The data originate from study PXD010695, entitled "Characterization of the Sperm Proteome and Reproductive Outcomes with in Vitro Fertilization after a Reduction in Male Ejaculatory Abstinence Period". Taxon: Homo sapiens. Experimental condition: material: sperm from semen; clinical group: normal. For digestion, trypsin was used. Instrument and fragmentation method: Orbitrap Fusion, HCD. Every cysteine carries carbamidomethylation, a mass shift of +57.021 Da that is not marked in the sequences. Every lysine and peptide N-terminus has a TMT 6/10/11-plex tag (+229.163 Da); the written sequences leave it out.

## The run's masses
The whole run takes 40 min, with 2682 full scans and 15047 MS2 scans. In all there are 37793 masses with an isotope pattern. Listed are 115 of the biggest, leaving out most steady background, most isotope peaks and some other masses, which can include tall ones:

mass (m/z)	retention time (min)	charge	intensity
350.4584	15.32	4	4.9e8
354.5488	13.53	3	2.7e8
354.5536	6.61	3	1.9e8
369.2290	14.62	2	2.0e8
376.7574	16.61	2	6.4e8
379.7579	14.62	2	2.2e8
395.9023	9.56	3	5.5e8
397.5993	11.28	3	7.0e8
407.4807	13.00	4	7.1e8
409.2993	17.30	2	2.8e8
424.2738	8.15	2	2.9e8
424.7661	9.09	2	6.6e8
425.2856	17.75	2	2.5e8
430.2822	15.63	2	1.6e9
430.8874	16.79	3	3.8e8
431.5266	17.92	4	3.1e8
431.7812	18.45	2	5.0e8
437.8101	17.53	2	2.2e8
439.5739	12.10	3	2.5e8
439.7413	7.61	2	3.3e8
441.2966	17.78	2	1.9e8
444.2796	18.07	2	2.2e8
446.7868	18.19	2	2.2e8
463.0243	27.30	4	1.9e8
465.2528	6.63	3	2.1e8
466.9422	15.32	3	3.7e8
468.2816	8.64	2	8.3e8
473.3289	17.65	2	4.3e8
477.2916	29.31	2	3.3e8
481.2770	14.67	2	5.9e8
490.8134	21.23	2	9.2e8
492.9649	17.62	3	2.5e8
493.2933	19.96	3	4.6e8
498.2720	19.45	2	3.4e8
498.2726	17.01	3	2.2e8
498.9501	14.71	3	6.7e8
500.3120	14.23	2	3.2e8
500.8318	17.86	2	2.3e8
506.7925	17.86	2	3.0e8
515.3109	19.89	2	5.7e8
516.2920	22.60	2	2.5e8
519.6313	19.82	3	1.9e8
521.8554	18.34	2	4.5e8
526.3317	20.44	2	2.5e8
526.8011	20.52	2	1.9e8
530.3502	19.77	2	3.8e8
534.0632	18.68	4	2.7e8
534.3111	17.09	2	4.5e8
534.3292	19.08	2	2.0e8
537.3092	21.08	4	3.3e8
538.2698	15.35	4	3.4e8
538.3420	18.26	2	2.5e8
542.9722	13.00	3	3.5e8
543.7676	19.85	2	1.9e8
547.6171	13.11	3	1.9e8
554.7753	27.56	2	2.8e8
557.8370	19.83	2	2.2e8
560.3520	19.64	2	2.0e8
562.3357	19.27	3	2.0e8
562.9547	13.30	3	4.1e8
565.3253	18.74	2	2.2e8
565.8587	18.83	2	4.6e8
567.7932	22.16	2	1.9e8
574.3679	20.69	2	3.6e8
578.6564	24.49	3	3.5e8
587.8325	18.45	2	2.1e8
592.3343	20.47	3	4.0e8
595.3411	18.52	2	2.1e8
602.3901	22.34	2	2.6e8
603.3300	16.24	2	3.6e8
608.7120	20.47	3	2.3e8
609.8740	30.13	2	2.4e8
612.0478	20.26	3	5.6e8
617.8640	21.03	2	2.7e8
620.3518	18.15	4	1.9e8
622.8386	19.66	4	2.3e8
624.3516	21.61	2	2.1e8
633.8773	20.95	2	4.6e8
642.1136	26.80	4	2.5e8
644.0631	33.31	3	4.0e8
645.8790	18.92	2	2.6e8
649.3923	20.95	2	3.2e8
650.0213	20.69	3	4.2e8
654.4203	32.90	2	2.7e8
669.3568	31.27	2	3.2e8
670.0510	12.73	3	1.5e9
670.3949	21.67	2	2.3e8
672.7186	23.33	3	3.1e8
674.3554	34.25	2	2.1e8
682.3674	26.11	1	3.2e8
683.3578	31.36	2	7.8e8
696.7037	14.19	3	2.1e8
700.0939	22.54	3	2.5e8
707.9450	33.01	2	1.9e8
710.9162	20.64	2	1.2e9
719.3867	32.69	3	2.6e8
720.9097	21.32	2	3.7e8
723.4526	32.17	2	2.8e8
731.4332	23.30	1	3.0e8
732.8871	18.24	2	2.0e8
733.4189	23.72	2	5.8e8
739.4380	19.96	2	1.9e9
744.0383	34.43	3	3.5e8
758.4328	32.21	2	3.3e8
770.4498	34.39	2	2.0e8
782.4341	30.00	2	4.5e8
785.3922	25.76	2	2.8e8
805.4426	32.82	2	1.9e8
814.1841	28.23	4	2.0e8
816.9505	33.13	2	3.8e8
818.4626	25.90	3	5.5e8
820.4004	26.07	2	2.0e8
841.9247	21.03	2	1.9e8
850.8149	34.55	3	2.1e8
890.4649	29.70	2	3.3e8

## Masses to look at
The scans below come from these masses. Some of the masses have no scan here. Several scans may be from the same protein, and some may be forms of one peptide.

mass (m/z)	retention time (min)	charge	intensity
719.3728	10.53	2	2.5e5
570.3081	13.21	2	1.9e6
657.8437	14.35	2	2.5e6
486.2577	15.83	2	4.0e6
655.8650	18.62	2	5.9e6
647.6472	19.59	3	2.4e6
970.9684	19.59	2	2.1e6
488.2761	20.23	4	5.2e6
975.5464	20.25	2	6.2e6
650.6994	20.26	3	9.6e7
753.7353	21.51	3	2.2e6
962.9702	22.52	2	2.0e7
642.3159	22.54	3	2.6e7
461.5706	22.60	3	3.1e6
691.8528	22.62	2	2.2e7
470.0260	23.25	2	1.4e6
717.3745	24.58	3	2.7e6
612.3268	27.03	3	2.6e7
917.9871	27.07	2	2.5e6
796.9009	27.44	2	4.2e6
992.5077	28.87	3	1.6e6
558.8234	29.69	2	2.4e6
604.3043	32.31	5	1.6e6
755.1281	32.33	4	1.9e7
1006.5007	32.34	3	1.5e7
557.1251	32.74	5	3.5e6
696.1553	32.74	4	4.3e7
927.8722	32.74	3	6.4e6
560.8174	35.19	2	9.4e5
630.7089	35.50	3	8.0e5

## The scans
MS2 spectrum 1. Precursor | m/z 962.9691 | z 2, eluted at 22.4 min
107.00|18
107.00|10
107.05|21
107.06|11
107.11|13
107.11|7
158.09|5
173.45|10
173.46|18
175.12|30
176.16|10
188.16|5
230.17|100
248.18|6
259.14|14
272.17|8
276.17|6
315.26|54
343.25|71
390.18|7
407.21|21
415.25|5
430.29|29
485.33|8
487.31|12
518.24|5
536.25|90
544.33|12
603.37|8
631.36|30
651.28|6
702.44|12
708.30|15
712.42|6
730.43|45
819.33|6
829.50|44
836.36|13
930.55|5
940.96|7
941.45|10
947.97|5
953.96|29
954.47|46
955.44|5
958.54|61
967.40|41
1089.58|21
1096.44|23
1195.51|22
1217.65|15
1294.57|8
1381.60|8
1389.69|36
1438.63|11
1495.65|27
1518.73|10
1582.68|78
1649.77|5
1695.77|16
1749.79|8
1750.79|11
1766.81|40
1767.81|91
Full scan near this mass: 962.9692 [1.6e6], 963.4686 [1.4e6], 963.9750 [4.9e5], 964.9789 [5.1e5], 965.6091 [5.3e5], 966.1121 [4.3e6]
Fragment matches:
| m/z | ion |
|---|---|
| 158.09 | y(1)-NH3+ |
| 175.12 | y(1)+ |
| 230.17 | tag ion |
| 259.14 | y(2)-NH3+ |
| 276.17 | y(2)+ |
| 315.26 | a(1)+ |
| 343.25 | b(1)+ |
| 390.18 | y(3)-NH3+ |
| 407.21 | y(3)+ |
| 430.29 | b(2)+ |
| 487.31 | b(3)+ |
| 518.24 | y(4)-H2O+ |
| 536.25 | y(4)+ |
| 544.33 | b(4)+ |
| 603.37 | a(5)+ |
| 631.36 | b(5)+ |
| 651.28 | y(5)+ |
| 702.44 | a(6)+ |
| 708.30 | y(6)+ |
| 712.42 | b(6)-H2O+ |
| 730.43 | b(6)+ |
| 819.33 | y(7)-NH3+ |
| 829.50 | b(7)+ |
| 836.36 | y(7)+ |
| 930.55 | a(8)+ |
| 953.96 | parent-H2O++ |
| 954.47 | parent-H2O++ M+1 |
| 958.54 | b(8)+ |
| 967.40 | y(8)+ |
| 1089.58 | b(9)+ |
| 1096.44 | y(9)+ |
| 1195.51 | y(10)+ |
| 1217.65 | b(10)+ |
| 1294.57 | y(11)+ |
| 1381.60 | y(12)+ |
| 1389.69 | b(12)+ |
| 1438.63 | y(13)+ |
| 1495.65 | y(14)+ |
| 1518.73 | b(13)+ |
| 1582.68 | y(15)+ |
| 1649.77 | b(14)+ |
Putative peptide: ISGGSVVEMQGDEMTR (near certain, 99%)

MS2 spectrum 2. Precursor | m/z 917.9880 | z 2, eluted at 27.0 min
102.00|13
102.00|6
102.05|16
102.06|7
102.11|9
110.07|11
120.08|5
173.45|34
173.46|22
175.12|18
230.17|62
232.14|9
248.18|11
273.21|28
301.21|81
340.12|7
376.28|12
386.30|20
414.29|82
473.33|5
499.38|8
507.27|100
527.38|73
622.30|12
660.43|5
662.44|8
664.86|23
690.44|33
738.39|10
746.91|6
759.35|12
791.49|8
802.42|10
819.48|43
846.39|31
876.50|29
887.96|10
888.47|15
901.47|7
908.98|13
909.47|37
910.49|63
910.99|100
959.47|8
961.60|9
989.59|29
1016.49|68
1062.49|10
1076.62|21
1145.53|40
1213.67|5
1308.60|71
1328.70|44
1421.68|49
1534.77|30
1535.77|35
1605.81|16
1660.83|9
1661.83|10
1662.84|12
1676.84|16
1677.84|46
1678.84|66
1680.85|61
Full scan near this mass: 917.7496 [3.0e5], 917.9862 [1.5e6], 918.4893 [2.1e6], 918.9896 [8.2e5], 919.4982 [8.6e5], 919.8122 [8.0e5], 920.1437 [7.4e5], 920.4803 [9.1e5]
Fragment matches:
| m/z | ion |
|---|---|
| 102.05 | immonium E |
| 110.07 | immonium H |
| 120.08 | immonium F |
| 175.12 | y(1)+ |
| 230.17 | tag ion |
| 232.14 | y(2)+ |
| 273.21 | a(1)+ |
| 301.21 | b(1)+ |
| 340.12 | int(SHD) |
| 386.30 | a(2)+ |
| 414.29 | b(2)+ |
| 499.38 | a(3)+ |
| 507.27 | y(4)+ |
| 527.38 | b(3)+ |
| 622.30 | y(5)+ |
| 662.44 | a(4)+ |
| 664.86 | b(10)++ |
| 690.44 | b(4)+ |
| 738.39 | b(11)++ |
| 759.35 | y(6)+ |
| 791.49 | a(5)+ |
| 802.42 | b(12)++ |
| 819.48 | b(5)+ |
| 846.39 | y(7)+ |
| 876.50 | b(6)+ |
| 908.98 | parent-H2O++ |
| 909.47 | parent-NH3++ |
| 959.47 | y(8)+ |
| 961.60 | a(7)+ |
| 989.59 | b(7)+ |
| 1016.49 | y(9)+ |
| 1076.62 | b(8)+ |
| 1145.53 | y(10)+ |
| 1213.67 | b(9)+ |
| 1308.60 | y(11)+ |
| 1328.70 | b(10)+ |
| 1421.68 | y(12)+ |
| 1534.77 | y(13)+ |
| 1535.77 | y(13)+ M+1 |
Putative peptide: ALLYEGISHDFQGR (near certain, 99%)

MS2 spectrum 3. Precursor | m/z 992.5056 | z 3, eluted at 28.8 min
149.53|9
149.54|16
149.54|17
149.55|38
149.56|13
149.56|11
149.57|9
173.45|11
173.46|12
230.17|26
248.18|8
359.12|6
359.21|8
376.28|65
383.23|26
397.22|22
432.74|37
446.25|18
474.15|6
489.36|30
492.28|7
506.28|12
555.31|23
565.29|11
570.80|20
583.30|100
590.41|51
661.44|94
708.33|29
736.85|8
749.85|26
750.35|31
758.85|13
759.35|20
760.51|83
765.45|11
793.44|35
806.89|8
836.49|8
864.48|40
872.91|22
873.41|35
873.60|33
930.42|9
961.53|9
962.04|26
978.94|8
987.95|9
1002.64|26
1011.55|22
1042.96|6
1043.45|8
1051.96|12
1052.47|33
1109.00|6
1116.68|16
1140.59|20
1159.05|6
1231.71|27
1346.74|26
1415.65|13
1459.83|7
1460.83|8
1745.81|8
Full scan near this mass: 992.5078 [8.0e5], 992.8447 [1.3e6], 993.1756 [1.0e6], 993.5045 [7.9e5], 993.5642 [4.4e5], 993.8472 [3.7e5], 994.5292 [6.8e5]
Fragment matches:
| m/z | ion |
|---|---|
| 230.17 | tag ion |
| 359.12 | int(N[+0.9840]NE) |
| 359.21 | b(1)+ |
| 376.28 | y(1)+ |
| 397.22 | b(5)++ |
| 432.74 | b(6)++ |
| 446.25 | b(2)+ |
| 474.15 | int(DN[+0.9840]NE) |
| 489.36 | y(2)+ |
| 506.28 | b(7)++ |
| 555.31 | a(3)+ |
| 565.29 | b(3)-H2O+ |
| 570.80 | b(8)++ |
| 583.30 | b(3)+ |
| 590.41 | y(3)+ |
| 661.44 | y(4)+ |
| 708.33 | b(10)++ |
| 749.85 | b(11)-H2O++ |
| 750.35 | b(11)-H2O++ M+1 |
| 758.85 | b(11)++ |
| 759.35 | b(11)++ M+1 |
| 760.51 | y(5)+ |
| 765.45 | a(5)+ |
| 793.44 | b(5)+ |
| 836.49 | a(6)+ |
| 864.48 | b(6)+ |
| 872.91 | b(13)++ |
| 873.41 | b(13)++ M+1 |
| 873.60 | y(6)+ |
| 930.42 | b(14)++ |
| 978.94 | b(15)-NH3++ |
| 1002.64 | y(7)+ |
| 1011.55 | b(7)+ |
| 1042.96 | b(16)-H2O++ |
| 1043.45 | b(16)-NH3++ |
| 1051.96 | b(16)++ |
| 1116.68 | y(8)+ |
| 1140.59 | b(8)+ |
| 1231.71 | y(9)+ |
| 1346.74 | y(10)+ |
| 1415.65 | b(10)+ |
| 1459.83 | y(11)+ |
| 1460.83 | y(11)+ M+1 |
Putative peptide: ESHPLAFECDTLDN[+0.9840]NEIVATIK (near certain, 98%)

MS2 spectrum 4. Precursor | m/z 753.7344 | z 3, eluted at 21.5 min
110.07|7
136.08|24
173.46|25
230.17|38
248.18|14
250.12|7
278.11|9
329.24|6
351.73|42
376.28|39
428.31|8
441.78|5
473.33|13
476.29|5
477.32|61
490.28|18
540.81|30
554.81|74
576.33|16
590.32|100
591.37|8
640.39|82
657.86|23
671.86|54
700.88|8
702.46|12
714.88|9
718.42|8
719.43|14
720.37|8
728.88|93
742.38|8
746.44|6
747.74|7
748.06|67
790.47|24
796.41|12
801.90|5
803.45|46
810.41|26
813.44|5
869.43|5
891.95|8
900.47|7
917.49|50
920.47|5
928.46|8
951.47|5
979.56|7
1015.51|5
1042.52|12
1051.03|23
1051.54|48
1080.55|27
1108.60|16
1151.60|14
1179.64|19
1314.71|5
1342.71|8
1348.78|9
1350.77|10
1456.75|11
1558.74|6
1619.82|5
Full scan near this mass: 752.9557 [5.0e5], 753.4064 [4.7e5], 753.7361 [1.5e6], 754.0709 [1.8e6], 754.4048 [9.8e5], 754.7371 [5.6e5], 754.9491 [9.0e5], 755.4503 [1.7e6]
Fragment matches:
| m/z | ion |
|---|---|
| 136.08 | immonium Y |
| 230.17 | tag ion |
| 250.12 | int(YN-CO) |
| 278.11 | int(YN) |
| 351.73 | b(2)++ |
| 376.28 | y(1)+ |
| 477.32 | y(2)+ |
| 490.28 | b(4)++ |
| 554.81 | b(5)++ |
| 590.32 | b(6)++ |
| 640.39 | y(3)+ |
| 671.86 | b(7)++ |
| 702.46 | b(2)+ |
| 720.37 | b(8)-NH3++ |
| 728.88 | b(8)++ |
| 747.74 | parent-H2O+++ |
| 748.06 | parent-NH3+++ |
| 801.90 | b(9)-NH3++ |
| 803.45 | y(4)+ |
| 810.41 | b(9)++ |
| 891.95 | b(10)++ |
| 900.47 | y(5)-NH3+ |
| 917.49 | y(5)+ |
| 979.56 | b(4)+ |
| 1080.55 | y(6)+ |
| 1108.60 | b(5)+ |
| 1151.60 | y(7)+ |
| 1179.64 | b(6)+ |
| 1314.71 | a(7)+ |
| 1342.71 | b(7)+ |
| 1456.75 | b(8)+ |
| 1619.82 | b(9)+ |
Putative peptide: KDYNEAYNYYTK (near certain, 99%)

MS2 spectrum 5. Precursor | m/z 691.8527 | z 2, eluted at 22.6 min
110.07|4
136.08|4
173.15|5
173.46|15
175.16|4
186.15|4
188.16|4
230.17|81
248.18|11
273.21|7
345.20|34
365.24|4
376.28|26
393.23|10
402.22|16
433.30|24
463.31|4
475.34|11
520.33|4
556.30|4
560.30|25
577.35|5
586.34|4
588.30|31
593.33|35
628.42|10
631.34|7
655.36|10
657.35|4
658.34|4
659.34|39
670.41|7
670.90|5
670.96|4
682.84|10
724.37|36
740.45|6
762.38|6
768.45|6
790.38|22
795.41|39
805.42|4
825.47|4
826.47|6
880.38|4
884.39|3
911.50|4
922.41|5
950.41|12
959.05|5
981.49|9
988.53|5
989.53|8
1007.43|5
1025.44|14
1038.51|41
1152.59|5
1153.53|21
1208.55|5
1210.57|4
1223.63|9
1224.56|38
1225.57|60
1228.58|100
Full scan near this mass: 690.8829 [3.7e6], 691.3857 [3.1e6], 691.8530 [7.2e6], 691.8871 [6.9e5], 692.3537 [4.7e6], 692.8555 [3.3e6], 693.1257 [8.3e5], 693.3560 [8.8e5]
Fragment matches:
| m/z | ion |
|---|---|
| 230.17 | tag ion |
| 345.20 | b(1)+ |
| 376.28 | y(1)+ |
| 402.22 | b(2)+ |
| 433.30 | y(2)+ |
| 560.30 | a(3)+ |
| 588.30 | b(3)+ |
| 593.33 | y(3)+ |
| 631.34 | a(4)+ |
| 659.34 | b(4)+ |
| 682.84 | parent-H2O++ |
| 724.37 | y(4)+ |
| 762.38 | a(5)+ |
| 790.38 | b(5)+ |
| 795.41 | y(5)+ |
| 922.41 | a(6)+ |
| 950.41 | b(6)+ |
| 981.49 | y(6)+ |
| 1007.43 | b(7)+ |
| 1038.51 | y(7)+ |
Putative peptide: N[+0.9840]GWAMCGK (near certain, 99%)

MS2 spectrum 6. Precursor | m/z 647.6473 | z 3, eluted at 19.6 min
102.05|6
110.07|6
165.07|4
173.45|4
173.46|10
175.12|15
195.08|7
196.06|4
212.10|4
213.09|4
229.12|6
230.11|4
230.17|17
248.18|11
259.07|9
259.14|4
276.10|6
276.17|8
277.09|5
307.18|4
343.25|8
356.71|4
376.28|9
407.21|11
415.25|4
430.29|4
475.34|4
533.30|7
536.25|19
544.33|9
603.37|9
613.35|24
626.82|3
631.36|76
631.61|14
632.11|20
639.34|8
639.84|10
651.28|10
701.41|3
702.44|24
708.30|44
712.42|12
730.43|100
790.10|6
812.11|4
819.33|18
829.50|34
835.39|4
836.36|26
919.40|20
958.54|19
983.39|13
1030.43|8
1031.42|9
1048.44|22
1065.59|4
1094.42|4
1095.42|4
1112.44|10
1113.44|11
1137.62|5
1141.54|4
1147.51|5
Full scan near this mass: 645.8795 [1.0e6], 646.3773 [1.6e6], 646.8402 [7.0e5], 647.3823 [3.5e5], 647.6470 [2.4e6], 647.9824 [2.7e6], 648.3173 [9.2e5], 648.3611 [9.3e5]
Relative to scan 1, this peptide measures about 16.00 Da heavier. The peaks in common include scan 1's b(8)+, y(1)+, y(2)+, y(3)+, y(4)+, y(5)+, y(6)+ and y(7)+. Shifted by that mass: that scan's y(8)+ to 983.39, y(9)+ to 1112.44.
Fragment matches:
| m/z | ion |
|---|---|
| 102.05 | immonium E |
| 175.12 | y(1)+ |
| 229.12 | int(VE) |
| 230.17 | tag ion |
| 259.07 | int(EM[+15.9949]-H2O) |
| 259.14 | y(2)-NH3+ |
| 276.10 | int(M[+15.9949]Q) |
| 276.17 | y(2)+ |
| 277.09 | int(EM[+15.9949]) |
| 343.25 | b(1)+ |
| 407.21 | y(3)+ |
| 430.29 | b(2)+ |
| 536.25 | y(4)+ |
| 544.33 | b(4)+ |
| 603.37 | a(5)+ |
| 613.35 | b(5)-H2O+ |
| 631.36 | b(5)+ |
| 651.28 | y(5)+ |
| 702.44 | a(6)+ |
| 708.30 | y(6)+ |
| 712.42 | b(6)-H2O+ |
| 730.43 | b(6)+ |
| 819.33 | y(7)-NH3+ |
| 829.50 | b(7)+ |
| 836.36 | y(7)+ |
| 919.40 | y(8)-CH4SO+ |
| 958.54 | b(8)+ |
| 983.39 | y(8)+ |
| 1048.44 | y(9)-CH4SO+ |
| 1094.42 | y(9)-H2O+ |
| 1095.42 | y(9)-H2O+ M+1 |
| 1112.44 | y(9)+ |
| 1113.44 | y(9)+ M+1 |
| 1147.51 | y(10)-CH4SO+ |
Putative peptide: ISGGSVVEM[+15.9949]QGDEMTR (near certain, 99%)

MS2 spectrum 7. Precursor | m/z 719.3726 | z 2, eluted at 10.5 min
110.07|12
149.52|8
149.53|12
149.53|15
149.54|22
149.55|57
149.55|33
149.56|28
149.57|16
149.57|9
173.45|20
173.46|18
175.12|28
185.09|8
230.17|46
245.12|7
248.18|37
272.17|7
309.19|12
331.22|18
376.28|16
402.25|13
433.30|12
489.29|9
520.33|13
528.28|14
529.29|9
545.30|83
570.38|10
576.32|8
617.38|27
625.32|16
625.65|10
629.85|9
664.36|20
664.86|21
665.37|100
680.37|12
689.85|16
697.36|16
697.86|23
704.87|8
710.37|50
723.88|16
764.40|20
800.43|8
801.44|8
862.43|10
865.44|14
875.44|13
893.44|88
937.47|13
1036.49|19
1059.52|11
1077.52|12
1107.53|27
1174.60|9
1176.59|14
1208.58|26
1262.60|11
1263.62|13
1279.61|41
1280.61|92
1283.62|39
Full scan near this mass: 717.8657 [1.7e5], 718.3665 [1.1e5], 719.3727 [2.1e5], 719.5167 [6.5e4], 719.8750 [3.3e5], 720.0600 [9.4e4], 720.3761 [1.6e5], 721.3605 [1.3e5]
Fragment matches:
| m/z | ion |
|---|---|
| 175.12 | y(1)+ |
| 230.17 | tag ion |
| 245.12 | y(2)-NH3+ |
| 331.22 | b(1)+ |
| 402.25 | b(2)+ |
| 489.29 | b(3)+ |
| 528.28 | y(5)-NH3+ |
| 545.30 | y(5)+ |
| 576.32 | b(4)+ |
| 710.37 | parent-H2O++ |
| 764.40 | b(6)+ |
| 862.43 | y(8)+ |
| 865.44 | a(7)+ |
| 875.44 | b(7)-H2O+ |
| 893.44 | b(7)+ |
| 1036.49 | y(10)+ |
| 1059.52 | b(9)-H2O+ |
| 1077.52 | b(9)+ |
| 1107.53 | y(11)+ |
| 1176.59 | b(10)+ |
| 1263.62 | b(11)+ |
Putative peptide: TASSSTEPSVSR (near certain, 99%)

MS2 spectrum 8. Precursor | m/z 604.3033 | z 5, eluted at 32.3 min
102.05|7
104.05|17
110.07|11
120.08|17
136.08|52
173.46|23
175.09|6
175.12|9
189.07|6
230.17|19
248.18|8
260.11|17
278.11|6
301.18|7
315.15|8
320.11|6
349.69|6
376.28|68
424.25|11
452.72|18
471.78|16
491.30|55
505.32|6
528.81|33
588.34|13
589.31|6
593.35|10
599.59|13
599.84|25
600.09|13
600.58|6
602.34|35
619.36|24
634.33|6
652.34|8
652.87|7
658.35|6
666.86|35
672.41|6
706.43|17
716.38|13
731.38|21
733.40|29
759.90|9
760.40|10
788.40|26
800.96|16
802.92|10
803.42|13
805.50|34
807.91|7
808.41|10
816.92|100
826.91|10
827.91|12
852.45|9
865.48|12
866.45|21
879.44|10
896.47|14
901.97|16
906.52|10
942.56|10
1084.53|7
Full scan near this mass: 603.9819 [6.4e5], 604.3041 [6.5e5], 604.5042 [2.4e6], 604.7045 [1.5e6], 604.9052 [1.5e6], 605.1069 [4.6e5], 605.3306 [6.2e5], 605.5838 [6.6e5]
Fragment matches:
| m/z | ion |
|---|---|
| 102.05 | immonium E |
| 104.05 | immonium M |
| 110.07 | immonium H |
| 120.08 | immonium F |
| 136.08 | immonium Y |
| 189.07 | int(MG) |
| 230.17 | tag ion |
| 260.11 | int(AMG) |
| 278.11 | int(YN) |
| 301.18 | y(3)-H2O++ |
| 320.11 | int(MGM) |
| 376.28 | y(1)+ |
| 471.78 | b(6)++ |
| 491.30 | y(2)+ |
| 528.81 | b(7)++ |
| 593.35 | b(3)+ |
| 602.34 | b(8)++ |
| 619.36 | y(3)+ |
| 658.35 | b(9)-NH3++ |
| 666.86 | b(9)++ |
| 706.43 | b(4)+ |
| 716.38 | y(4)-NH3+ |
| 731.38 | b(10)++ |
| 733.40 | y(4)+ |
| 759.90 | b(11)++ |
| 760.40 | b(11)++ M+1 |
| 788.40 | b(12)++ |
| 805.50 | b(5)+ |
| 807.91 | b(13)-H2O++ |
| 808.41 | b(13)-NH3++ |
| 816.92 | b(13)++ |
| 866.45 | b(14)++ |
| 879.44 | y(5)-NH3+ |
| 896.47 | y(5)+ |
| 901.97 | b(15)++ |
| 942.56 | b(6)+ |
| 1084.53 | y(7)+ |
Putative peptide: VTYLVHNFEEGGGVAMGMYNQDK (near certain, 99%)

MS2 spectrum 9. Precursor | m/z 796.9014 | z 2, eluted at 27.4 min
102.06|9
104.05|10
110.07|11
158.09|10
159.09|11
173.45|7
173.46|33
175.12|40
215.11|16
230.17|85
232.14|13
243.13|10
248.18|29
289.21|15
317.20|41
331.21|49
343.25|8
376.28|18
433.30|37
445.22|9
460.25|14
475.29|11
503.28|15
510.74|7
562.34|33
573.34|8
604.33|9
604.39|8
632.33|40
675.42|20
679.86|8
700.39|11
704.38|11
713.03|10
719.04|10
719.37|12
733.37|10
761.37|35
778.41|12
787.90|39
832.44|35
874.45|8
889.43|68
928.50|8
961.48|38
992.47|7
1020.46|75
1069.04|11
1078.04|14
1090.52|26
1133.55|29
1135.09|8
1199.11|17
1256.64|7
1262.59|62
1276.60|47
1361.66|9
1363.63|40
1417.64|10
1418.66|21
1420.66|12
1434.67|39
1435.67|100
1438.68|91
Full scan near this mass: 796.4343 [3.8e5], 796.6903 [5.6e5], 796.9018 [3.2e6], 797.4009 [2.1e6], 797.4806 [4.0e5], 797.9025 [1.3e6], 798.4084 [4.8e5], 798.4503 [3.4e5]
Fragment matches:
| m/z | ion |
|---|---|
| 102.06 | immonium E |
| 104.05 | immonium M |
| 158.09 | y(1)-NH3+ |
| 159.09 | immonium W |
| 175.12 | y(1)+ |
| 215.11 | y(2)-NH3+ |
| 230.17 | tag ion |
| 232.14 | y(2)+ |
| 243.13 | int(IE) |
| 289.21 | a(1)+ |
| 317.20 | b(1)+ |
| 331.21 | y(3)+ |
| 460.25 | y(4)+ |
| 475.29 | a(2)+ |
| 503.28 | b(2)+ |
| 573.34 | y(5)+ |
| 604.33 | a(3)+ |
| 632.33 | b(3)+ |
| 704.38 | y(6)+ |
| 733.37 | a(4)+ |
| 761.37 | b(4)+ |
| 787.90 | parent-H2O++ |
| 832.44 | y(7)+ |
| 889.43 | b(5)+ |
| 961.48 | y(8)+ |
| 992.47 | a(6)+ |
| 1020.46 | b(6)+ |
| 1090.52 | y(9)+ |
| 1133.55 | b(7)+ |
| 1262.59 | b(8)+ |
| 1276.60 | y(10)+ |
| 1361.66 | b(9)+ |
Putative peptide: SWEEQMIEVGR (near certain, 99%)

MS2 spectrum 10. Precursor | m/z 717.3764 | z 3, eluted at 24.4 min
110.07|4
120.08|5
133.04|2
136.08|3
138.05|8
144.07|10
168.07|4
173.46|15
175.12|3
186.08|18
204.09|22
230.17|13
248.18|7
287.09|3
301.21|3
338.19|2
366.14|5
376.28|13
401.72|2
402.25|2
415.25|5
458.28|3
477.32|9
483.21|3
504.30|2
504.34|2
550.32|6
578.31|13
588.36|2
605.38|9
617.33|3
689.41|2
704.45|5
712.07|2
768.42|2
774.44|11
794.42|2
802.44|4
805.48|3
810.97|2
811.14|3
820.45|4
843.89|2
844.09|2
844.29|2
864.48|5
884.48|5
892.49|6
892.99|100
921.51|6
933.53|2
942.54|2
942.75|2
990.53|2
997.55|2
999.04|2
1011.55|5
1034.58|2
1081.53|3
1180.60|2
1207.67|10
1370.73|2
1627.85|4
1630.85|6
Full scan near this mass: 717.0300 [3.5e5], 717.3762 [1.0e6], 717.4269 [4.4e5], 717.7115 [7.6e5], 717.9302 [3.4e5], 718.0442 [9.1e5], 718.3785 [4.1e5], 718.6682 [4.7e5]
Fragment matches:
| m/z | ion |
|---|---|
| 120.08 | immonium F |
| 133.04 | immonium C(cam) |
| 136.08 | immonium Y |
| 138.05 | HexNAc fragment |
| 144.07 | HexNAc fragment |
| 168.07 | HexNAc-2H2O |
| 186.08 | HexNAc-H2O |
| 204.09 | HexNAc |
| 230.17 | tag ion |
| 301.21 | b(1)+ |
| 366.14 | HexHexNAc |
| 376.28 | y(1)+ |
| 415.25 | b(2)+ |
| 477.32 | y(2)+ |
| 550.32 | a(3)+ |
| 578.31 | b(3)+ |
| 588.36 | y(3)-NH3+ |
| 605.38 | y(3)+ |
| 704.45 | y(4)+ |
| 774.44 | b(5)+ |
| 864.48 | y(5)+ |
| 892.99 | Y0++ |
| 921.51 | b(6)+ |
| 1011.55 | y(6)+ |
| 1081.53 | b(7)+ |
| 1180.60 | b(8)+ |
| 1207.67 | y(8)+ |
| 1370.73 | y(9)+ |
Putative peptide: ANYPVFCVQT[+365.1322]K (very likely, 90%)

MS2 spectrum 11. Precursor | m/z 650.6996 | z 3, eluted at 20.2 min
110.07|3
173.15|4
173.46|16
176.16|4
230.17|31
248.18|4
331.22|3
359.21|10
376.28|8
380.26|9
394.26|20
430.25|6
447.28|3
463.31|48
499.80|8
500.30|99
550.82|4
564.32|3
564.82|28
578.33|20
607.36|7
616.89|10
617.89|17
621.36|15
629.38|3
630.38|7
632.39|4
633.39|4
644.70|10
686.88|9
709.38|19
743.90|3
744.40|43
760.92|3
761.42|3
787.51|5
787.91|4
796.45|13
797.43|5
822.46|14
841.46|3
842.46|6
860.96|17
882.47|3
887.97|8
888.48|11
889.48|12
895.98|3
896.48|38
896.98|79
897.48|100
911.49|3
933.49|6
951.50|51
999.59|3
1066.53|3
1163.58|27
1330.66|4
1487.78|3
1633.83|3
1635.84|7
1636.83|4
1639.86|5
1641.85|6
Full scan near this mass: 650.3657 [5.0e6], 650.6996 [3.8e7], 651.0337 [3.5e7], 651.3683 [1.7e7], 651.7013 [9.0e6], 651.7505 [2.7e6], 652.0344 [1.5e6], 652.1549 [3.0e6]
Fragment matches:
| m/z | ion |
|---|---|
| 230.17 | tag ion |
| 331.22 | a(1)+ |
| 359.21 | b(1)+ |
| 376.28 | y(1)+ |
| 394.26 | b(3)++ |
| 430.25 | b(2)+ |
| 463.31 | y(2)+ |
| 500.30 | b(5)++ |
| 564.82 | b(6)++ |
| 578.33 | y(3)+ |
| 621.36 | b(7)++ |
| 644.70 | parent-H2O+++ |
| 686.88 | b(8)++ |
| 709.38 | y(4)+ |
| 744.40 | b(9)++ |
| 760.92 | y(9)++ |
| 761.42 | y(9)++ M+1 |
| 787.51 | b(3)+ |
| 787.91 | b(10)++ |
| 796.45 | y(10)++ |
| 822.46 | y(5)+ |
| 933.49 | y(6)-H2O+ |
| 951.50 | y(6)+ |
| 999.59 | b(5)+ |
| 1066.53 | y(7)+ |
| 1163.58 | y(8)+ |
| 1487.78 | b(9)+ |
Putative peptide: EAKPDELMDSK (near certain, 99%)

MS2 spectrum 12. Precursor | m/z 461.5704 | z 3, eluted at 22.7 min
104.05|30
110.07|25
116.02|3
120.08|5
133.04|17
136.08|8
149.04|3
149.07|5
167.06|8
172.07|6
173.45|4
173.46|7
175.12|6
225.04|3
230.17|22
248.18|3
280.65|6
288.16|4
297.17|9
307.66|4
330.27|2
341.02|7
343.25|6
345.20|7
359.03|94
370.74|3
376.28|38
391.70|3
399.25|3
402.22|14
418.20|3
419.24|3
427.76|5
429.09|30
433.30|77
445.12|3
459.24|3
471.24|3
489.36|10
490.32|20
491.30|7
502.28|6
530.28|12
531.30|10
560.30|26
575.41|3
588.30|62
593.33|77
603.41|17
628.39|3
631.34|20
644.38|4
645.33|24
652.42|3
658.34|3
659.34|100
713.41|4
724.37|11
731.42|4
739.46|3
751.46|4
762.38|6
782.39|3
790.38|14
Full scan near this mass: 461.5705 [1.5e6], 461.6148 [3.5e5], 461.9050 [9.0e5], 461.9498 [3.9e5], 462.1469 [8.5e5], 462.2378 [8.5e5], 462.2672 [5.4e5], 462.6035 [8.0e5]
Same neutral mass as scan 5, at another charge and at about the same time. Recurring here: that scan's b(2)+, b(3)+, b(4)+, b(5)+, y(1)+, y(2)+, y(3)+ and y(4)+.
Fragment matches:
| m/z | ion |
|---|---|
| 104.05 | immonium M |
| 133.04 | immonium C(cam) |
| 230.17 | tag ion |
| 297.17 | y(3)++ |
| 345.20 | b(1)+ |
| 376.28 | y(1)+ |
| 402.22 | b(2)+ |
| 433.30 | y(2)+ |
| 560.30 | a(3)+ |
| 588.30 | b(3)+ |
| 593.33 | y(3)+ |
| 631.34 | a(4)+ |
| 659.34 | b(4)+ |
| 724.37 | y(4)+ |
| 762.38 | a(5)+ |
| 790.38 | b(5)+ |
Putative peptide: N[+0.9840]GWAMCGK (near certain, 99%)

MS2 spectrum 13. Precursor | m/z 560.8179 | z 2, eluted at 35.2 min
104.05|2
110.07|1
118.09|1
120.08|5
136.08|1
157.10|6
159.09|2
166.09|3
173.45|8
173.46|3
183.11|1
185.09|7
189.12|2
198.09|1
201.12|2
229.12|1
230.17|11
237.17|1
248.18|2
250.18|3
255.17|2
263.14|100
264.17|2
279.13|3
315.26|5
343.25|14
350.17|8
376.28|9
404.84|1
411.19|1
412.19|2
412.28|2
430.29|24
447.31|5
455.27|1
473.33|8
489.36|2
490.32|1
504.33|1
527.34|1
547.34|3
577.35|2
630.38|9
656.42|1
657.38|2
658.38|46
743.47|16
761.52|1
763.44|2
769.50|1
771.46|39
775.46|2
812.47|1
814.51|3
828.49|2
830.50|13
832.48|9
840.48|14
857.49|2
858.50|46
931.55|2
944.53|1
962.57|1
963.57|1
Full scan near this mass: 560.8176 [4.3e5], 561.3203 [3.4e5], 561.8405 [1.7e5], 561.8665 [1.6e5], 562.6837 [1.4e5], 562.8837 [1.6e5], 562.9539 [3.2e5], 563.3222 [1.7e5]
Fragment matches:
| m/z | ion |
|---|---|
| 104.05 | immonium M |
| 120.08 | immonium F |
| 157.10 | int(SP-CO) |
| 166.09 | y(1)+ |
| 183.11 | int(LS-H2O) |
| 185.09 | int(SP) |
| 201.12 | int(LS) |
| 230.17 | tag ion |
| 263.14 | y(2)+ |
| 315.26 | a(1)+ |
| 343.25 | b(1)+ |
| 350.17 | y(3)+ |
| 412.28 | b(2)-H2O+ |
| 430.29 | b(2)+ |
| 527.34 | b(3)+ |
| 630.38 | a(4)+ |
| 658.38 | b(4)+ |
| 743.47 | a(5)+ |
| 771.46 | b(5)+ |
| 830.50 | a(6)+ |
| 840.48 | b(6)-H2O+ |
| 858.50 | b(6)+ |
Putative peptide: ISPMLSPF (near certain, 99%)

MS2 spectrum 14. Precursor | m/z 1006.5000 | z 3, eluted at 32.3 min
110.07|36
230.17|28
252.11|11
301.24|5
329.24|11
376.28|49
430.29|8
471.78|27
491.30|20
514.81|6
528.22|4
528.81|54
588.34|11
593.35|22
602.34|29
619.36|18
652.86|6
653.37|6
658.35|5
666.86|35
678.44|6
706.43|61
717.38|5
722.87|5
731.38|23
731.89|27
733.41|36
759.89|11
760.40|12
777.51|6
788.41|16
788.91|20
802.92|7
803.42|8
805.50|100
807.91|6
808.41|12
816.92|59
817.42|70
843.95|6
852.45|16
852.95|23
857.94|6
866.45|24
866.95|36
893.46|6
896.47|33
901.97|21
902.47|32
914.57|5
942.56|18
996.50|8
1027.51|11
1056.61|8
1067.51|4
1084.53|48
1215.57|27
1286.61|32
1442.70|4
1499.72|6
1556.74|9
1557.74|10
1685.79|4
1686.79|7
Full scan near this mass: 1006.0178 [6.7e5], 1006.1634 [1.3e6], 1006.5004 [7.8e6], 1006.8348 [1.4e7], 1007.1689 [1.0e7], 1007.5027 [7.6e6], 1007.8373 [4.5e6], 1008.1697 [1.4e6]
Same neutral mass as scan 8, at another charge and at about the same time. The peaks in common include that scan's b(14)++, b(15)++, y(1)+, y(2)+, y(3)+, y(4)+, y(5)+ and y(7)+.
Fragment matches:
| m/z | ion |
|---|---|
| 110.07 | immonium H |
| 230.17 | tag ion |
| 252.11 | int(HN) |
| 301.24 | a(1)+ |
| 329.24 | b(1)+ |
| 376.28 | y(1)+ |
| 430.29 | b(2)+ |
| 471.78 | b(6)++ |
| 491.30 | y(2)+ |
| 528.22 | int(HNFE) |
| 528.81 | b(7)++ |
| 593.35 | b(3)+ |
| 602.34 | b(8)++ |
| 619.36 | y(3)+ |
| 658.35 | b(9)-NH3++ |
| 666.86 | b(9)++ |
| 678.44 | a(4)+ |
| 706.43 | b(4)+ |
| 722.87 | b(10)-NH3++ |
| 731.38 | b(10)++ |
| 731.89 | b(10)++ M+1 |
| 733.41 | y(4)+ |
| 759.89 | b(11)++ |
| 760.40 | b(11)++ M+1 |
| 777.51 | a(5)+ |
| 788.41 | b(12)++ |
| 788.91 | b(12)++ M+1 |
| 805.50 | b(5)+ |
| 807.91 | b(13)-H2O++ |
| 808.41 | b(13)-NH3++ |
| 816.92 | b(13)++ |
| 817.42 | b(13)++ M+1 |
| 857.94 | b(14)-NH3++ |
| 866.45 | b(14)++ |
| 866.95 | b(14)++ M+1 |
| 893.46 | b(15)-NH3++ |
| 896.47 | y(5)+ |
| 901.97 | b(15)++ |
| 902.47 | b(15)++ M+1 |
| 914.57 | a(6)+ |
| 942.56 | b(6)+ |
| 1027.51 | y(6)+ |
| 1056.61 | b(7)+ |
| 1067.51 | y(7)-NH3+ |
| 1084.53 | y(7)+ |
| 1215.57 | y(8)+ |
| 1286.61 | y(9)+ |
| 1442.70 | y(11)+ |
| 1499.72 | y(12)+ |
| 1556.74 | y(13)+ |
| 1557.74 | y(13)+ M+1 |
| 1685.79 | y(14)+ |
| 1686.79 | y(14)+ M+1 |
Putative peptide: VTYLVHNFEEGGGVAMGMYNQDK (near certain, 99%)

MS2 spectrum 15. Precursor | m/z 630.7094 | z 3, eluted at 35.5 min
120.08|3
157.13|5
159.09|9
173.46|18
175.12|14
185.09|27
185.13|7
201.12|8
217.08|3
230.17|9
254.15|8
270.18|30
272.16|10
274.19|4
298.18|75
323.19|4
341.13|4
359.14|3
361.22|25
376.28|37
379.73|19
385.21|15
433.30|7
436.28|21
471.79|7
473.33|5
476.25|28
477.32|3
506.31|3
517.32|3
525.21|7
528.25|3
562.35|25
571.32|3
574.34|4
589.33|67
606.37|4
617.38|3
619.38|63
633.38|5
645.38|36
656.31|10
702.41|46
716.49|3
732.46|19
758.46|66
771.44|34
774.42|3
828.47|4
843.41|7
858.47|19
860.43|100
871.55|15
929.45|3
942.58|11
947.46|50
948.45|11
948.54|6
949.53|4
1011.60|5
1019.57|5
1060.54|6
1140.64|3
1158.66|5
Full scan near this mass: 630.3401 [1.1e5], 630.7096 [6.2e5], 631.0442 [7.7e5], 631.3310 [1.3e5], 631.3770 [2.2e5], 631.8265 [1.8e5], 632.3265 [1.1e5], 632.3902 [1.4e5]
Fragment matches:
| m/z | ion |
|---|---|
| 159.09 | immonium W |
| 230.17 | tag ion |
| 254.15 | int(LAS-H2O) |
| 272.16 | int(LAS) |
| 376.28 | y(1)+ |
| 517.32 | b(3)+ |
| 562.35 | y(2)+ |
| 574.34 | b(4)+ |
| 617.38 | a(5)+ |
| 619.38 | y(3)+ |
| 645.38 | b(5)+ |
| 732.46 | y(4)+ |
| 758.46 | b(6)+ |
| 871.55 | b(7)+ |
| 942.58 | b(8)+ |
| 948.54 | y(6)+ |
| 1011.60 | b(9)-H2O+ |
| 1019.57 | y(7)+ |
| 1140.64 | b(10)-H2O+ |
| 1158.66 | b(10)+ |
Putative peptide: STVGALLASELGWK (near certain, 99%)

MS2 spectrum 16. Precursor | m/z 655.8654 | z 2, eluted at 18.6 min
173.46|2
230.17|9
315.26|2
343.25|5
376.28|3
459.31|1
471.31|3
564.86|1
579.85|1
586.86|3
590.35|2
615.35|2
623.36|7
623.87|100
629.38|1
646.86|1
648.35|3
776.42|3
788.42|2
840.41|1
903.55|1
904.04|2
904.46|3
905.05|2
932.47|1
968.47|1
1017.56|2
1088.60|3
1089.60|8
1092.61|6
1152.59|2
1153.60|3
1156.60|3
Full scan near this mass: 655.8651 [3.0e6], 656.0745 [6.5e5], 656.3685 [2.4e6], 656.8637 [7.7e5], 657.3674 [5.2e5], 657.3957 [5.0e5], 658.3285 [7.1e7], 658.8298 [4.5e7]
Fragment matches:
| m/z | ion |
|---|---|
| 230.17 | tag ion |
| 315.26 | a(1)+ |
| 343.25 | b(1)+ |
| 376.28 | y(1)+ |
| 459.31 | y(2)-CH4SO+ |
| 471.31 | b(2)+ |
| 590.35 | y(3)-CH4SO+ |
| 623.87 | parent-CH4SO++ |
| 646.86 | parent-H2O++ |
| 776.42 | y(5)-CH4SO+ |
| 788.42 | b(5)+ |
| 840.41 | y(5)+ |
| 968.47 | y(6)+ |
Putative peptide: LQGEMM[+15.9949]K (very likely, 85%); alternatively something unlisted (long shot, 15%)

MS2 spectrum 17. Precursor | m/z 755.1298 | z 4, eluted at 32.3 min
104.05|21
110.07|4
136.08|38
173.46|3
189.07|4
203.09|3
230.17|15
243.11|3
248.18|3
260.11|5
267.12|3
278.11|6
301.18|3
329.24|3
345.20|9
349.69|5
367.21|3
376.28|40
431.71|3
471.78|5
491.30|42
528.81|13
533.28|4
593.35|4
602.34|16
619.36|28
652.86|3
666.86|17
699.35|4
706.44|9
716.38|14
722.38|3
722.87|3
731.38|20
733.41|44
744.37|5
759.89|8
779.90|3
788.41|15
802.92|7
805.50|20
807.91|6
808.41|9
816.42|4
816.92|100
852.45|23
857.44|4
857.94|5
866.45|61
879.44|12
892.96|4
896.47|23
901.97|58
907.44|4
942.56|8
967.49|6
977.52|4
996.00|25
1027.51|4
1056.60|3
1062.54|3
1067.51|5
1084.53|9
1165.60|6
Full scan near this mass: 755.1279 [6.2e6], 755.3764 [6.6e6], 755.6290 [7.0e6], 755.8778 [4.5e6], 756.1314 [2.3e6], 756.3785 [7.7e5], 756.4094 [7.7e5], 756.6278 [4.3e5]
The same neutral mass as scan 8, at another charge and at about the same time. The peaks in common include scan 8's b(14)++, b(15)++, y(1)+, y(2)+, y(3)+, y(4)+, y(5)+ and y(7)+.
Fragment matches:
| m/z | ion |
|---|---|
| 104.05 | immonium M |
| 110.07 | immonium H |
| 136.08 | immonium Y |
| 189.07 | int(MG) |
| 203.09 | int(AM) |
| 230.17 | tag ion |
| 243.11 | int(NQ) |
| 260.11 | int(AMG) |
| 278.11 | int(YN) |
| 301.18 | y(3)-H2O++ |
| 329.24 | b(1)+ |
| 367.21 | y(4)++ |
| 376.28 | y(1)+ |
| 471.78 | b(6)++ |
| 491.30 | y(2)+ |
| 528.81 | b(7)++ |
| 593.35 | b(3)+ |
| 602.34 | b(8)++ |
| 619.36 | y(3)+ |
| 666.86 | b(9)++ |
| 706.44 | b(4)+ |
| 716.38 | y(4)-NH3+ |
| 722.38 | b(10)-H2O++ |
| 722.87 | b(10)-NH3++ |
| 731.38 | b(10)++ |
| 733.41 | y(4)+ |
| 759.89 | b(11)++ |
| 788.41 | b(12)++ |
| 805.50 | b(5)+ |
| 807.91 | b(13)-H2O++ |
| 808.41 | b(13)-NH3++ |
| 816.92 | b(13)++ |
| 857.44 | b(14)-H2O++ |
| 857.94 | b(14)-NH3++ |
| 866.45 | b(14)++ |
| 879.44 | y(5)-NH3+ |
| 892.96 | b(15)-H2O++ |
| 896.47 | y(5)+ |
| 901.97 | b(15)++ |
| 942.56 | b(6)+ |
| 967.49 | b(16)++ |
| 996.00 | b(17)++ |
| 1027.51 | y(6)+ |
| 1056.60 | b(7)+ |
| 1067.51 | y(7)-NH3+ |
| 1084.53 | y(7)+ |
Putative peptide: VTYLVHNFEEGGGVAMGMYNQDK (near certain, 99%)

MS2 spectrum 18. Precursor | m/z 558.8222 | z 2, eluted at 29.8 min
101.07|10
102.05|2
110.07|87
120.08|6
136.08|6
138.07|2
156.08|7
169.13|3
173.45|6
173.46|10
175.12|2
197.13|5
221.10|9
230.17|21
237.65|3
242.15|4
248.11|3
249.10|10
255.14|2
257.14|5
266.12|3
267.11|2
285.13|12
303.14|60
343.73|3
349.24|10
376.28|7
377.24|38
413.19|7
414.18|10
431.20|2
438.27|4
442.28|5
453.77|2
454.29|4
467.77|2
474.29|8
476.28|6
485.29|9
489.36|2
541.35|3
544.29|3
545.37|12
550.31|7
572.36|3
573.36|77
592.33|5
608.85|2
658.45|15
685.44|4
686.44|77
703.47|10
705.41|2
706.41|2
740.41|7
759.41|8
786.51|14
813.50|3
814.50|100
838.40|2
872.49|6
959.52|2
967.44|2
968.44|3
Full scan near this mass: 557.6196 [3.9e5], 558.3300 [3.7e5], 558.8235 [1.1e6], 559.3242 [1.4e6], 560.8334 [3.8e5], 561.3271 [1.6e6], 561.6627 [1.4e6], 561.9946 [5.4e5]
Fragment matches:
| m/z | ion |
|---|---|
| 101.07 | immonium Q |
| 110.07 | immonium H |
| 120.08 | immonium F |
| 169.13 | int(PV-CO) |
| 197.13 | int(PV) |
| 230.17 | tag ion |
| 242.15 | int(IQ) |
| 266.12 | int(QH) |
| 285.13 | y(2)-H2O+ |
| 303.14 | y(2)+ |
| 349.24 | a(1)+ |
| 377.24 | b(1)+ |
| 413.19 | y(3)-H2O+ |
| 414.18 | y(3)-NH3+ |
| 431.20 | y(3)+ |
| 438.27 | int(PVIQ) |
| 467.77 | b(6)-NH3++ |
| 474.29 | b(2)+ |
| 476.28 | b(6)++ |
| 544.29 | y(4)+ |
| 545.37 | a(3)+ |
| 550.31 | parent-NH3++ |
| 573.36 | b(3)+ |
| 658.45 | a(4)+ |
| 686.44 | b(4)+ |
| 740.41 | y(6)+ |
| 786.51 | a(5)+ |
| 814.50 | b(5)+ |
Putative peptide: FPVIQHF (near certain, 99%)

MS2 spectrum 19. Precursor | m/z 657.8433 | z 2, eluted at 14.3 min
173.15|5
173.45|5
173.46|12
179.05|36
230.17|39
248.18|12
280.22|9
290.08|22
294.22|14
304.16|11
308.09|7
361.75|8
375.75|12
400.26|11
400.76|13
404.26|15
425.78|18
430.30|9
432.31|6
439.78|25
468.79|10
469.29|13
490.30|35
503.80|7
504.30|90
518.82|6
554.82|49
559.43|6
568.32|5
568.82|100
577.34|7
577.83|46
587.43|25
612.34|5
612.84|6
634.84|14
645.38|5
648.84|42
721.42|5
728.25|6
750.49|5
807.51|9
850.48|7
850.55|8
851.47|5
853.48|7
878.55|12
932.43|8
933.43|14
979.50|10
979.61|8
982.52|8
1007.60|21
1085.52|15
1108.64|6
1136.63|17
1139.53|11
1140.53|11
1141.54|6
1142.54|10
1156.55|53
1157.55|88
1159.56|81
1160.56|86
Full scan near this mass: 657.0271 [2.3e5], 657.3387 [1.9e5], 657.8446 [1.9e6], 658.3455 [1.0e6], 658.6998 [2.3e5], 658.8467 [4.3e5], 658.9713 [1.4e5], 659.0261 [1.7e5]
Fragment matches:
| m/z | ion |
|---|---|
| 179.05 | y(1)+ |
| 230.17 | tag ion |
| 290.08 | y(2)-H2O+ |
| 308.09 | y(2)+ |
| 439.78 | b(4)++ |
| 504.30 | b(5)++ |
| 559.43 | a(1)+ |
| 568.82 | b(6)++ |
| 587.43 | b(1)+ |
| 648.84 | parent-H2O++ |
| 728.25 | y(6)+ |
| 750.49 | b(2)+ |
| 807.51 | b(3)+ |
| 850.55 | a(4)+ |
| 878.55 | b(4)+ |
| 1007.60 | b(5)+ |
| 1108.64 | a(6)+ |
| 1136.63 | b(6)+ |
Putative peptide: KYGAEEC (near certain, 99%)

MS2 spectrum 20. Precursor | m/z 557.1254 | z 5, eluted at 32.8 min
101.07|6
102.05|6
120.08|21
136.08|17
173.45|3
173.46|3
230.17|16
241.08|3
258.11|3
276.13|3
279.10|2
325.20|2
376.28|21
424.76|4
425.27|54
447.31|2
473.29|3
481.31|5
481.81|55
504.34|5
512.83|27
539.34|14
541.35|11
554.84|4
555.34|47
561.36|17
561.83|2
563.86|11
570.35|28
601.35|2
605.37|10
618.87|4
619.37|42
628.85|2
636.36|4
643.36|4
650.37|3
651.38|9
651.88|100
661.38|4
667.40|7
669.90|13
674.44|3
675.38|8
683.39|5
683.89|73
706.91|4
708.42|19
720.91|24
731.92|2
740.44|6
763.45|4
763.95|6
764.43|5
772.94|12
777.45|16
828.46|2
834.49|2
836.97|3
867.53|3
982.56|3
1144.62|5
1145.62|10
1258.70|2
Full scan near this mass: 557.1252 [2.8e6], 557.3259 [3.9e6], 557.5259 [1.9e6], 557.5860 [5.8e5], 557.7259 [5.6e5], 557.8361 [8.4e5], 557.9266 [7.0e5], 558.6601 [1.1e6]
Fragment matches:
| m/z | ion |
|---|---|
| 101.07 | immonium Q |
| 102.05 | immonium E |
| 120.08 | immonium F |
| 136.08 | immonium Y |
| 230.17 | tag ion |
| 258.11 | int(QE) |
| 276.13 | int(FQ) |
| 279.10 | int(YD) |
| 376.28 | y(1)+ |
| 425.27 | b(3)++ |
| 473.29 | b(4)-NH3++ |
| 481.81 | b(4)++ |
| 512.83 | y(4)++ |
| 539.34 | y(2)+ |
| 555.34 | b(5)++ |
| 561.83 | y(5)-NH3++ |
| 570.35 | y(5)++ |
| 601.35 | int(DKQ) |
| 619.37 | b(6)++ |
| 636.36 | int(YDK) |
| 643.36 | y(6)-NH3++ |
| 650.37 | y(3)-NH3+ |
| 651.88 | y(6)++ |
| 667.40 | y(3)+ |
| 675.38 | b(7)-NH3++ |
| 683.89 | b(7)++ |
| 708.42 | y(7)++ |
| 731.92 | b(8)-NH3++ |
| 740.44 | b(8)++ |
| 764.43 | y(8)-NH3++ |
| 772.94 | y(8)++ |
| 828.46 | y(9)-NH3++ |
| 836.97 | y(9)++ |
Putative peptide: FKDIFQEIYDKQYK (near certain, 99%)

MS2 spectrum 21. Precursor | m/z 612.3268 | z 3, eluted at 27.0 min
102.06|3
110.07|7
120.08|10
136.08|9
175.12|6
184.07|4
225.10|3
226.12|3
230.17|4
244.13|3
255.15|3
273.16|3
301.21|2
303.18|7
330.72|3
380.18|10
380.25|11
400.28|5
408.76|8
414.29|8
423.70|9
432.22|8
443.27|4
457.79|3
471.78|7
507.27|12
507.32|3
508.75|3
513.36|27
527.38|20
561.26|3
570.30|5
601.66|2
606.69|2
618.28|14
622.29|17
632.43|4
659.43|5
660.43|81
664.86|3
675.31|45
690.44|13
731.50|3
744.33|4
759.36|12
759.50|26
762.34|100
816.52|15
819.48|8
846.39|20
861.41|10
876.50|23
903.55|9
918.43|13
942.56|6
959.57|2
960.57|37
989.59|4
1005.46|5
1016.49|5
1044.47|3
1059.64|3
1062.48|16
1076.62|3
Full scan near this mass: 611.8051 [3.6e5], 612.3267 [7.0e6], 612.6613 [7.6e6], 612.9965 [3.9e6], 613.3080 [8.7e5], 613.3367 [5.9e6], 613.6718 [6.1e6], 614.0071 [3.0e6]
Same neutral mass as scan 2, at another charge and at about the same time. Shared peaks include scan 2's b(8)+, b(10)++, y(1)+, y(4)+, y(5)+, y(6)+, y(7)+ and y(9)+.
Fragment matches:
| m/z | ion |
|---|---|
| 102.06 | immonium E |
| 110.07 | immonium H |
| 120.08 | immonium F |
| 136.08 | immonium Y |
| 175.12 | y(1)+ |
| 230.17 | tag ion |
| 301.21 | b(1)+ |
| 380.18 | y(6)++ |
| 414.29 | b(2)+ |
| 423.70 | y(7)++ |
| 507.27 | y(4)+ |
| 508.75 | y(9)++ |
| 527.38 | b(3)+ |
| 622.29 | y(5)+ |
| 664.86 | b(10)++ |
| 690.44 | b(4)+ |
| 759.36 | y(6)+ |
| 819.48 | b(5)+ |
| 846.39 | y(7)+ |
| 876.50 | b(6)+ |
| 989.59 | b(7)+ |
| 1016.49 | y(9)+ |
| 1076.62 | b(8)+ |
Putative peptide: ALLYEGISHDFQGR (near certain, 99%)

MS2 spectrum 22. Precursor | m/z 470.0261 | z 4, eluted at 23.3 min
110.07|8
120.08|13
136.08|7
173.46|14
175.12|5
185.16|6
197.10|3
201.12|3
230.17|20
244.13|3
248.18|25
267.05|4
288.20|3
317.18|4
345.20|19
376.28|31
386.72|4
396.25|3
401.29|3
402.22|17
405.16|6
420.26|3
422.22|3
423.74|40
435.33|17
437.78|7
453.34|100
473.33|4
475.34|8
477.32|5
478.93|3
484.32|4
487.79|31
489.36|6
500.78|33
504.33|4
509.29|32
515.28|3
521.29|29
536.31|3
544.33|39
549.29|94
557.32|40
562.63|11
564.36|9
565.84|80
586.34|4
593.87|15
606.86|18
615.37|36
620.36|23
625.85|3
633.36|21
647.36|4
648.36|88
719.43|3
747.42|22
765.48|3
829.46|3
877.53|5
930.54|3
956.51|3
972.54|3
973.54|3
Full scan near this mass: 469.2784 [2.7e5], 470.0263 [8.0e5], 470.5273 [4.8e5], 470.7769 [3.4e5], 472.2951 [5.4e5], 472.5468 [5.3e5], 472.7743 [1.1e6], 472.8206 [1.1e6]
Fragment matches: none
Putative peptide: no reliable match

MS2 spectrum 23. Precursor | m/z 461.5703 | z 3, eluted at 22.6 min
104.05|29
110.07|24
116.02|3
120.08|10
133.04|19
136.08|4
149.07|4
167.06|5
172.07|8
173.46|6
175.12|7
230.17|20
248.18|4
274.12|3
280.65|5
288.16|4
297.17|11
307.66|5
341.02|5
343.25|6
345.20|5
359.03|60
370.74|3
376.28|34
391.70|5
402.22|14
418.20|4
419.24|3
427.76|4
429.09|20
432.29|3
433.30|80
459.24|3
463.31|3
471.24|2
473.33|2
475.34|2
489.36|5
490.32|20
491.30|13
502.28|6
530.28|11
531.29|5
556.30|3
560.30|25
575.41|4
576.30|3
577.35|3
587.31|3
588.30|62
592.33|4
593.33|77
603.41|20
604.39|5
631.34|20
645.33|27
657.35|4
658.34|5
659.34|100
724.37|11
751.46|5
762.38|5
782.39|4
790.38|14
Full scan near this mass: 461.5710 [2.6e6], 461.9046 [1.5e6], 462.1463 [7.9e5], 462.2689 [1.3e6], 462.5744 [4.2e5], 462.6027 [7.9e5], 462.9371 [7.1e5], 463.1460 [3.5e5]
Same precursor as scan 12 and at about the same time. Shared peaks include that scan's b(3)+, b(4)+, b(5)+, y(1)+, y(2)+, y(3)+, y(3)++ and y(4)+.
Fragment matches:
| m/z | ion |
|---|---|
| 104.05 | immonium M |
| 133.04 | immonium C(cam) |
| 230.17 | tag ion |
| 297.17 | y(3)++ |
| 345.20 | b(1)+ |
| 376.28 | y(1)+ |
| 402.22 | b(2)+ |
| 433.30 | y(2)+ |
| 560.30 | a(3)+ |
| 576.30 | y(3)-NH3+ |
| 588.30 | b(3)+ |
| 593.33 | y(3)+ |
| 631.34 | a(4)+ |
| 659.34 | b(4)+ |
| 724.37 | y(4)+ |
| 762.38 | a(5)+ |
| 790.38 | b(5)+ |
Putative peptide: N[+0.9840]GWAMCGK (near certain, 99%)

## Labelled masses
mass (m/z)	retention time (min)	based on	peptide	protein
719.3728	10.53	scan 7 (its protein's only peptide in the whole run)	TASSSTEPSVSR	OSBPL6 (rests on one peptide)
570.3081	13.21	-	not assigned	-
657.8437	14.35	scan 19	KYGAEEC	TFAM
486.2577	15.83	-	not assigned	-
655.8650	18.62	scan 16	LQGEMM[+15.9949]K	VAPA
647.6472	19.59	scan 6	ISGGSVVEM[+15.9949]QGDEMTR	IDH1
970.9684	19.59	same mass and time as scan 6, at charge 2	ISGGSVVEM[+15.9949]QGDEMTR	IDH1
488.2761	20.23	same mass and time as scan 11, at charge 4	EAKPDELMDSK	VAPA
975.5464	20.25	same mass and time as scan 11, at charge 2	EAKPDELMDSK	VAPA
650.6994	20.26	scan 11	EAKPDELMDSK	VAPA
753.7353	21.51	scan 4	KDYNEAYNYYTK	DNAJC7
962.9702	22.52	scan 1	ISGGSVVEMQGDEMTR	IDH1
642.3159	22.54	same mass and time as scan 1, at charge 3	ISGGSVVEMQGDEMTR	IDH1
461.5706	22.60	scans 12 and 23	N[+0.9840]GWAMCGK	DEFB126
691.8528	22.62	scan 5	N[+0.9840]GWAMCGK	DEFB126
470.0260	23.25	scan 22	not assigned	-
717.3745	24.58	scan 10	ANYPVFCVQT[+365.1322]K	DEFB126
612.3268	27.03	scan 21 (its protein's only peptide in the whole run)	ALLYEGISHDFQGR	SPMIP1 (rests on one peptide)
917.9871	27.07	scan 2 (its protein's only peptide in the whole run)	ALLYEGISHDFQGR	SPMIP1 (rests on one peptide)
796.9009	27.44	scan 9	SWEEQMIEVGR	TFAM
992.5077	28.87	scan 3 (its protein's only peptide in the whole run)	ESHPLAFECDTLDN[+0.9840]NEIVATIK	SPACA1 (rests on one peptide)
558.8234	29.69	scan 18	FPVIQHF	PTPA
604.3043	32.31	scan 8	VTYLVHNFEEGGGVAMGMYNQDK	IDH1
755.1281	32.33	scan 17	VTYLVHNFEEGGGVAMGMYNQDK	IDH1
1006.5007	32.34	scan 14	VTYLVHNFEEGGGVAMGMYNQDK	IDH1
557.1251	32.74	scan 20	FKDIFQEIYDKQYK	IDH1
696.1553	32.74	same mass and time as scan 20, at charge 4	FKDIFQEIYDKQYK	IDH1
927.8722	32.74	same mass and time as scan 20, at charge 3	FKDIFQEIYDKQYK	IDH1
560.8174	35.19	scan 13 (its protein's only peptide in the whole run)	ISPMLSPF	BABAM2 (rests on one peptide)
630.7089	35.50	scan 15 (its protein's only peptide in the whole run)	STVGALLASELGWK	IDNK (rests on one peptide)

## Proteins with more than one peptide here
- Scans 1, 6, 8, 14, 17 and 20: 3 peptides of Isocitrate dehydrogenase [NADP] cytoplasmic (IDH1, O75874). These scans cover residues 5-20, 165-187 and 223-236 of its 414 residues.
- Scans 5, 10, 12 and 23: 2 peptides of Beta-defensin 126 (DEFB126, Q9BYW3). These scans cover residues 47-54 and 66-76 of its 111 residues.
- Scans 9 and 19: 2 peptides of Transcription factor A, mitochondrial (TFAM, Q00059). These scans cover residues 217-227 and 240-246 of its 246 residues.
- Scans 11 and 16: 2 peptides of Vesicle-associated membrane protein-associated protein A (VAPA, Q9P0L0). These scans cover residues 115-125 and 182-188 of its 249 residues.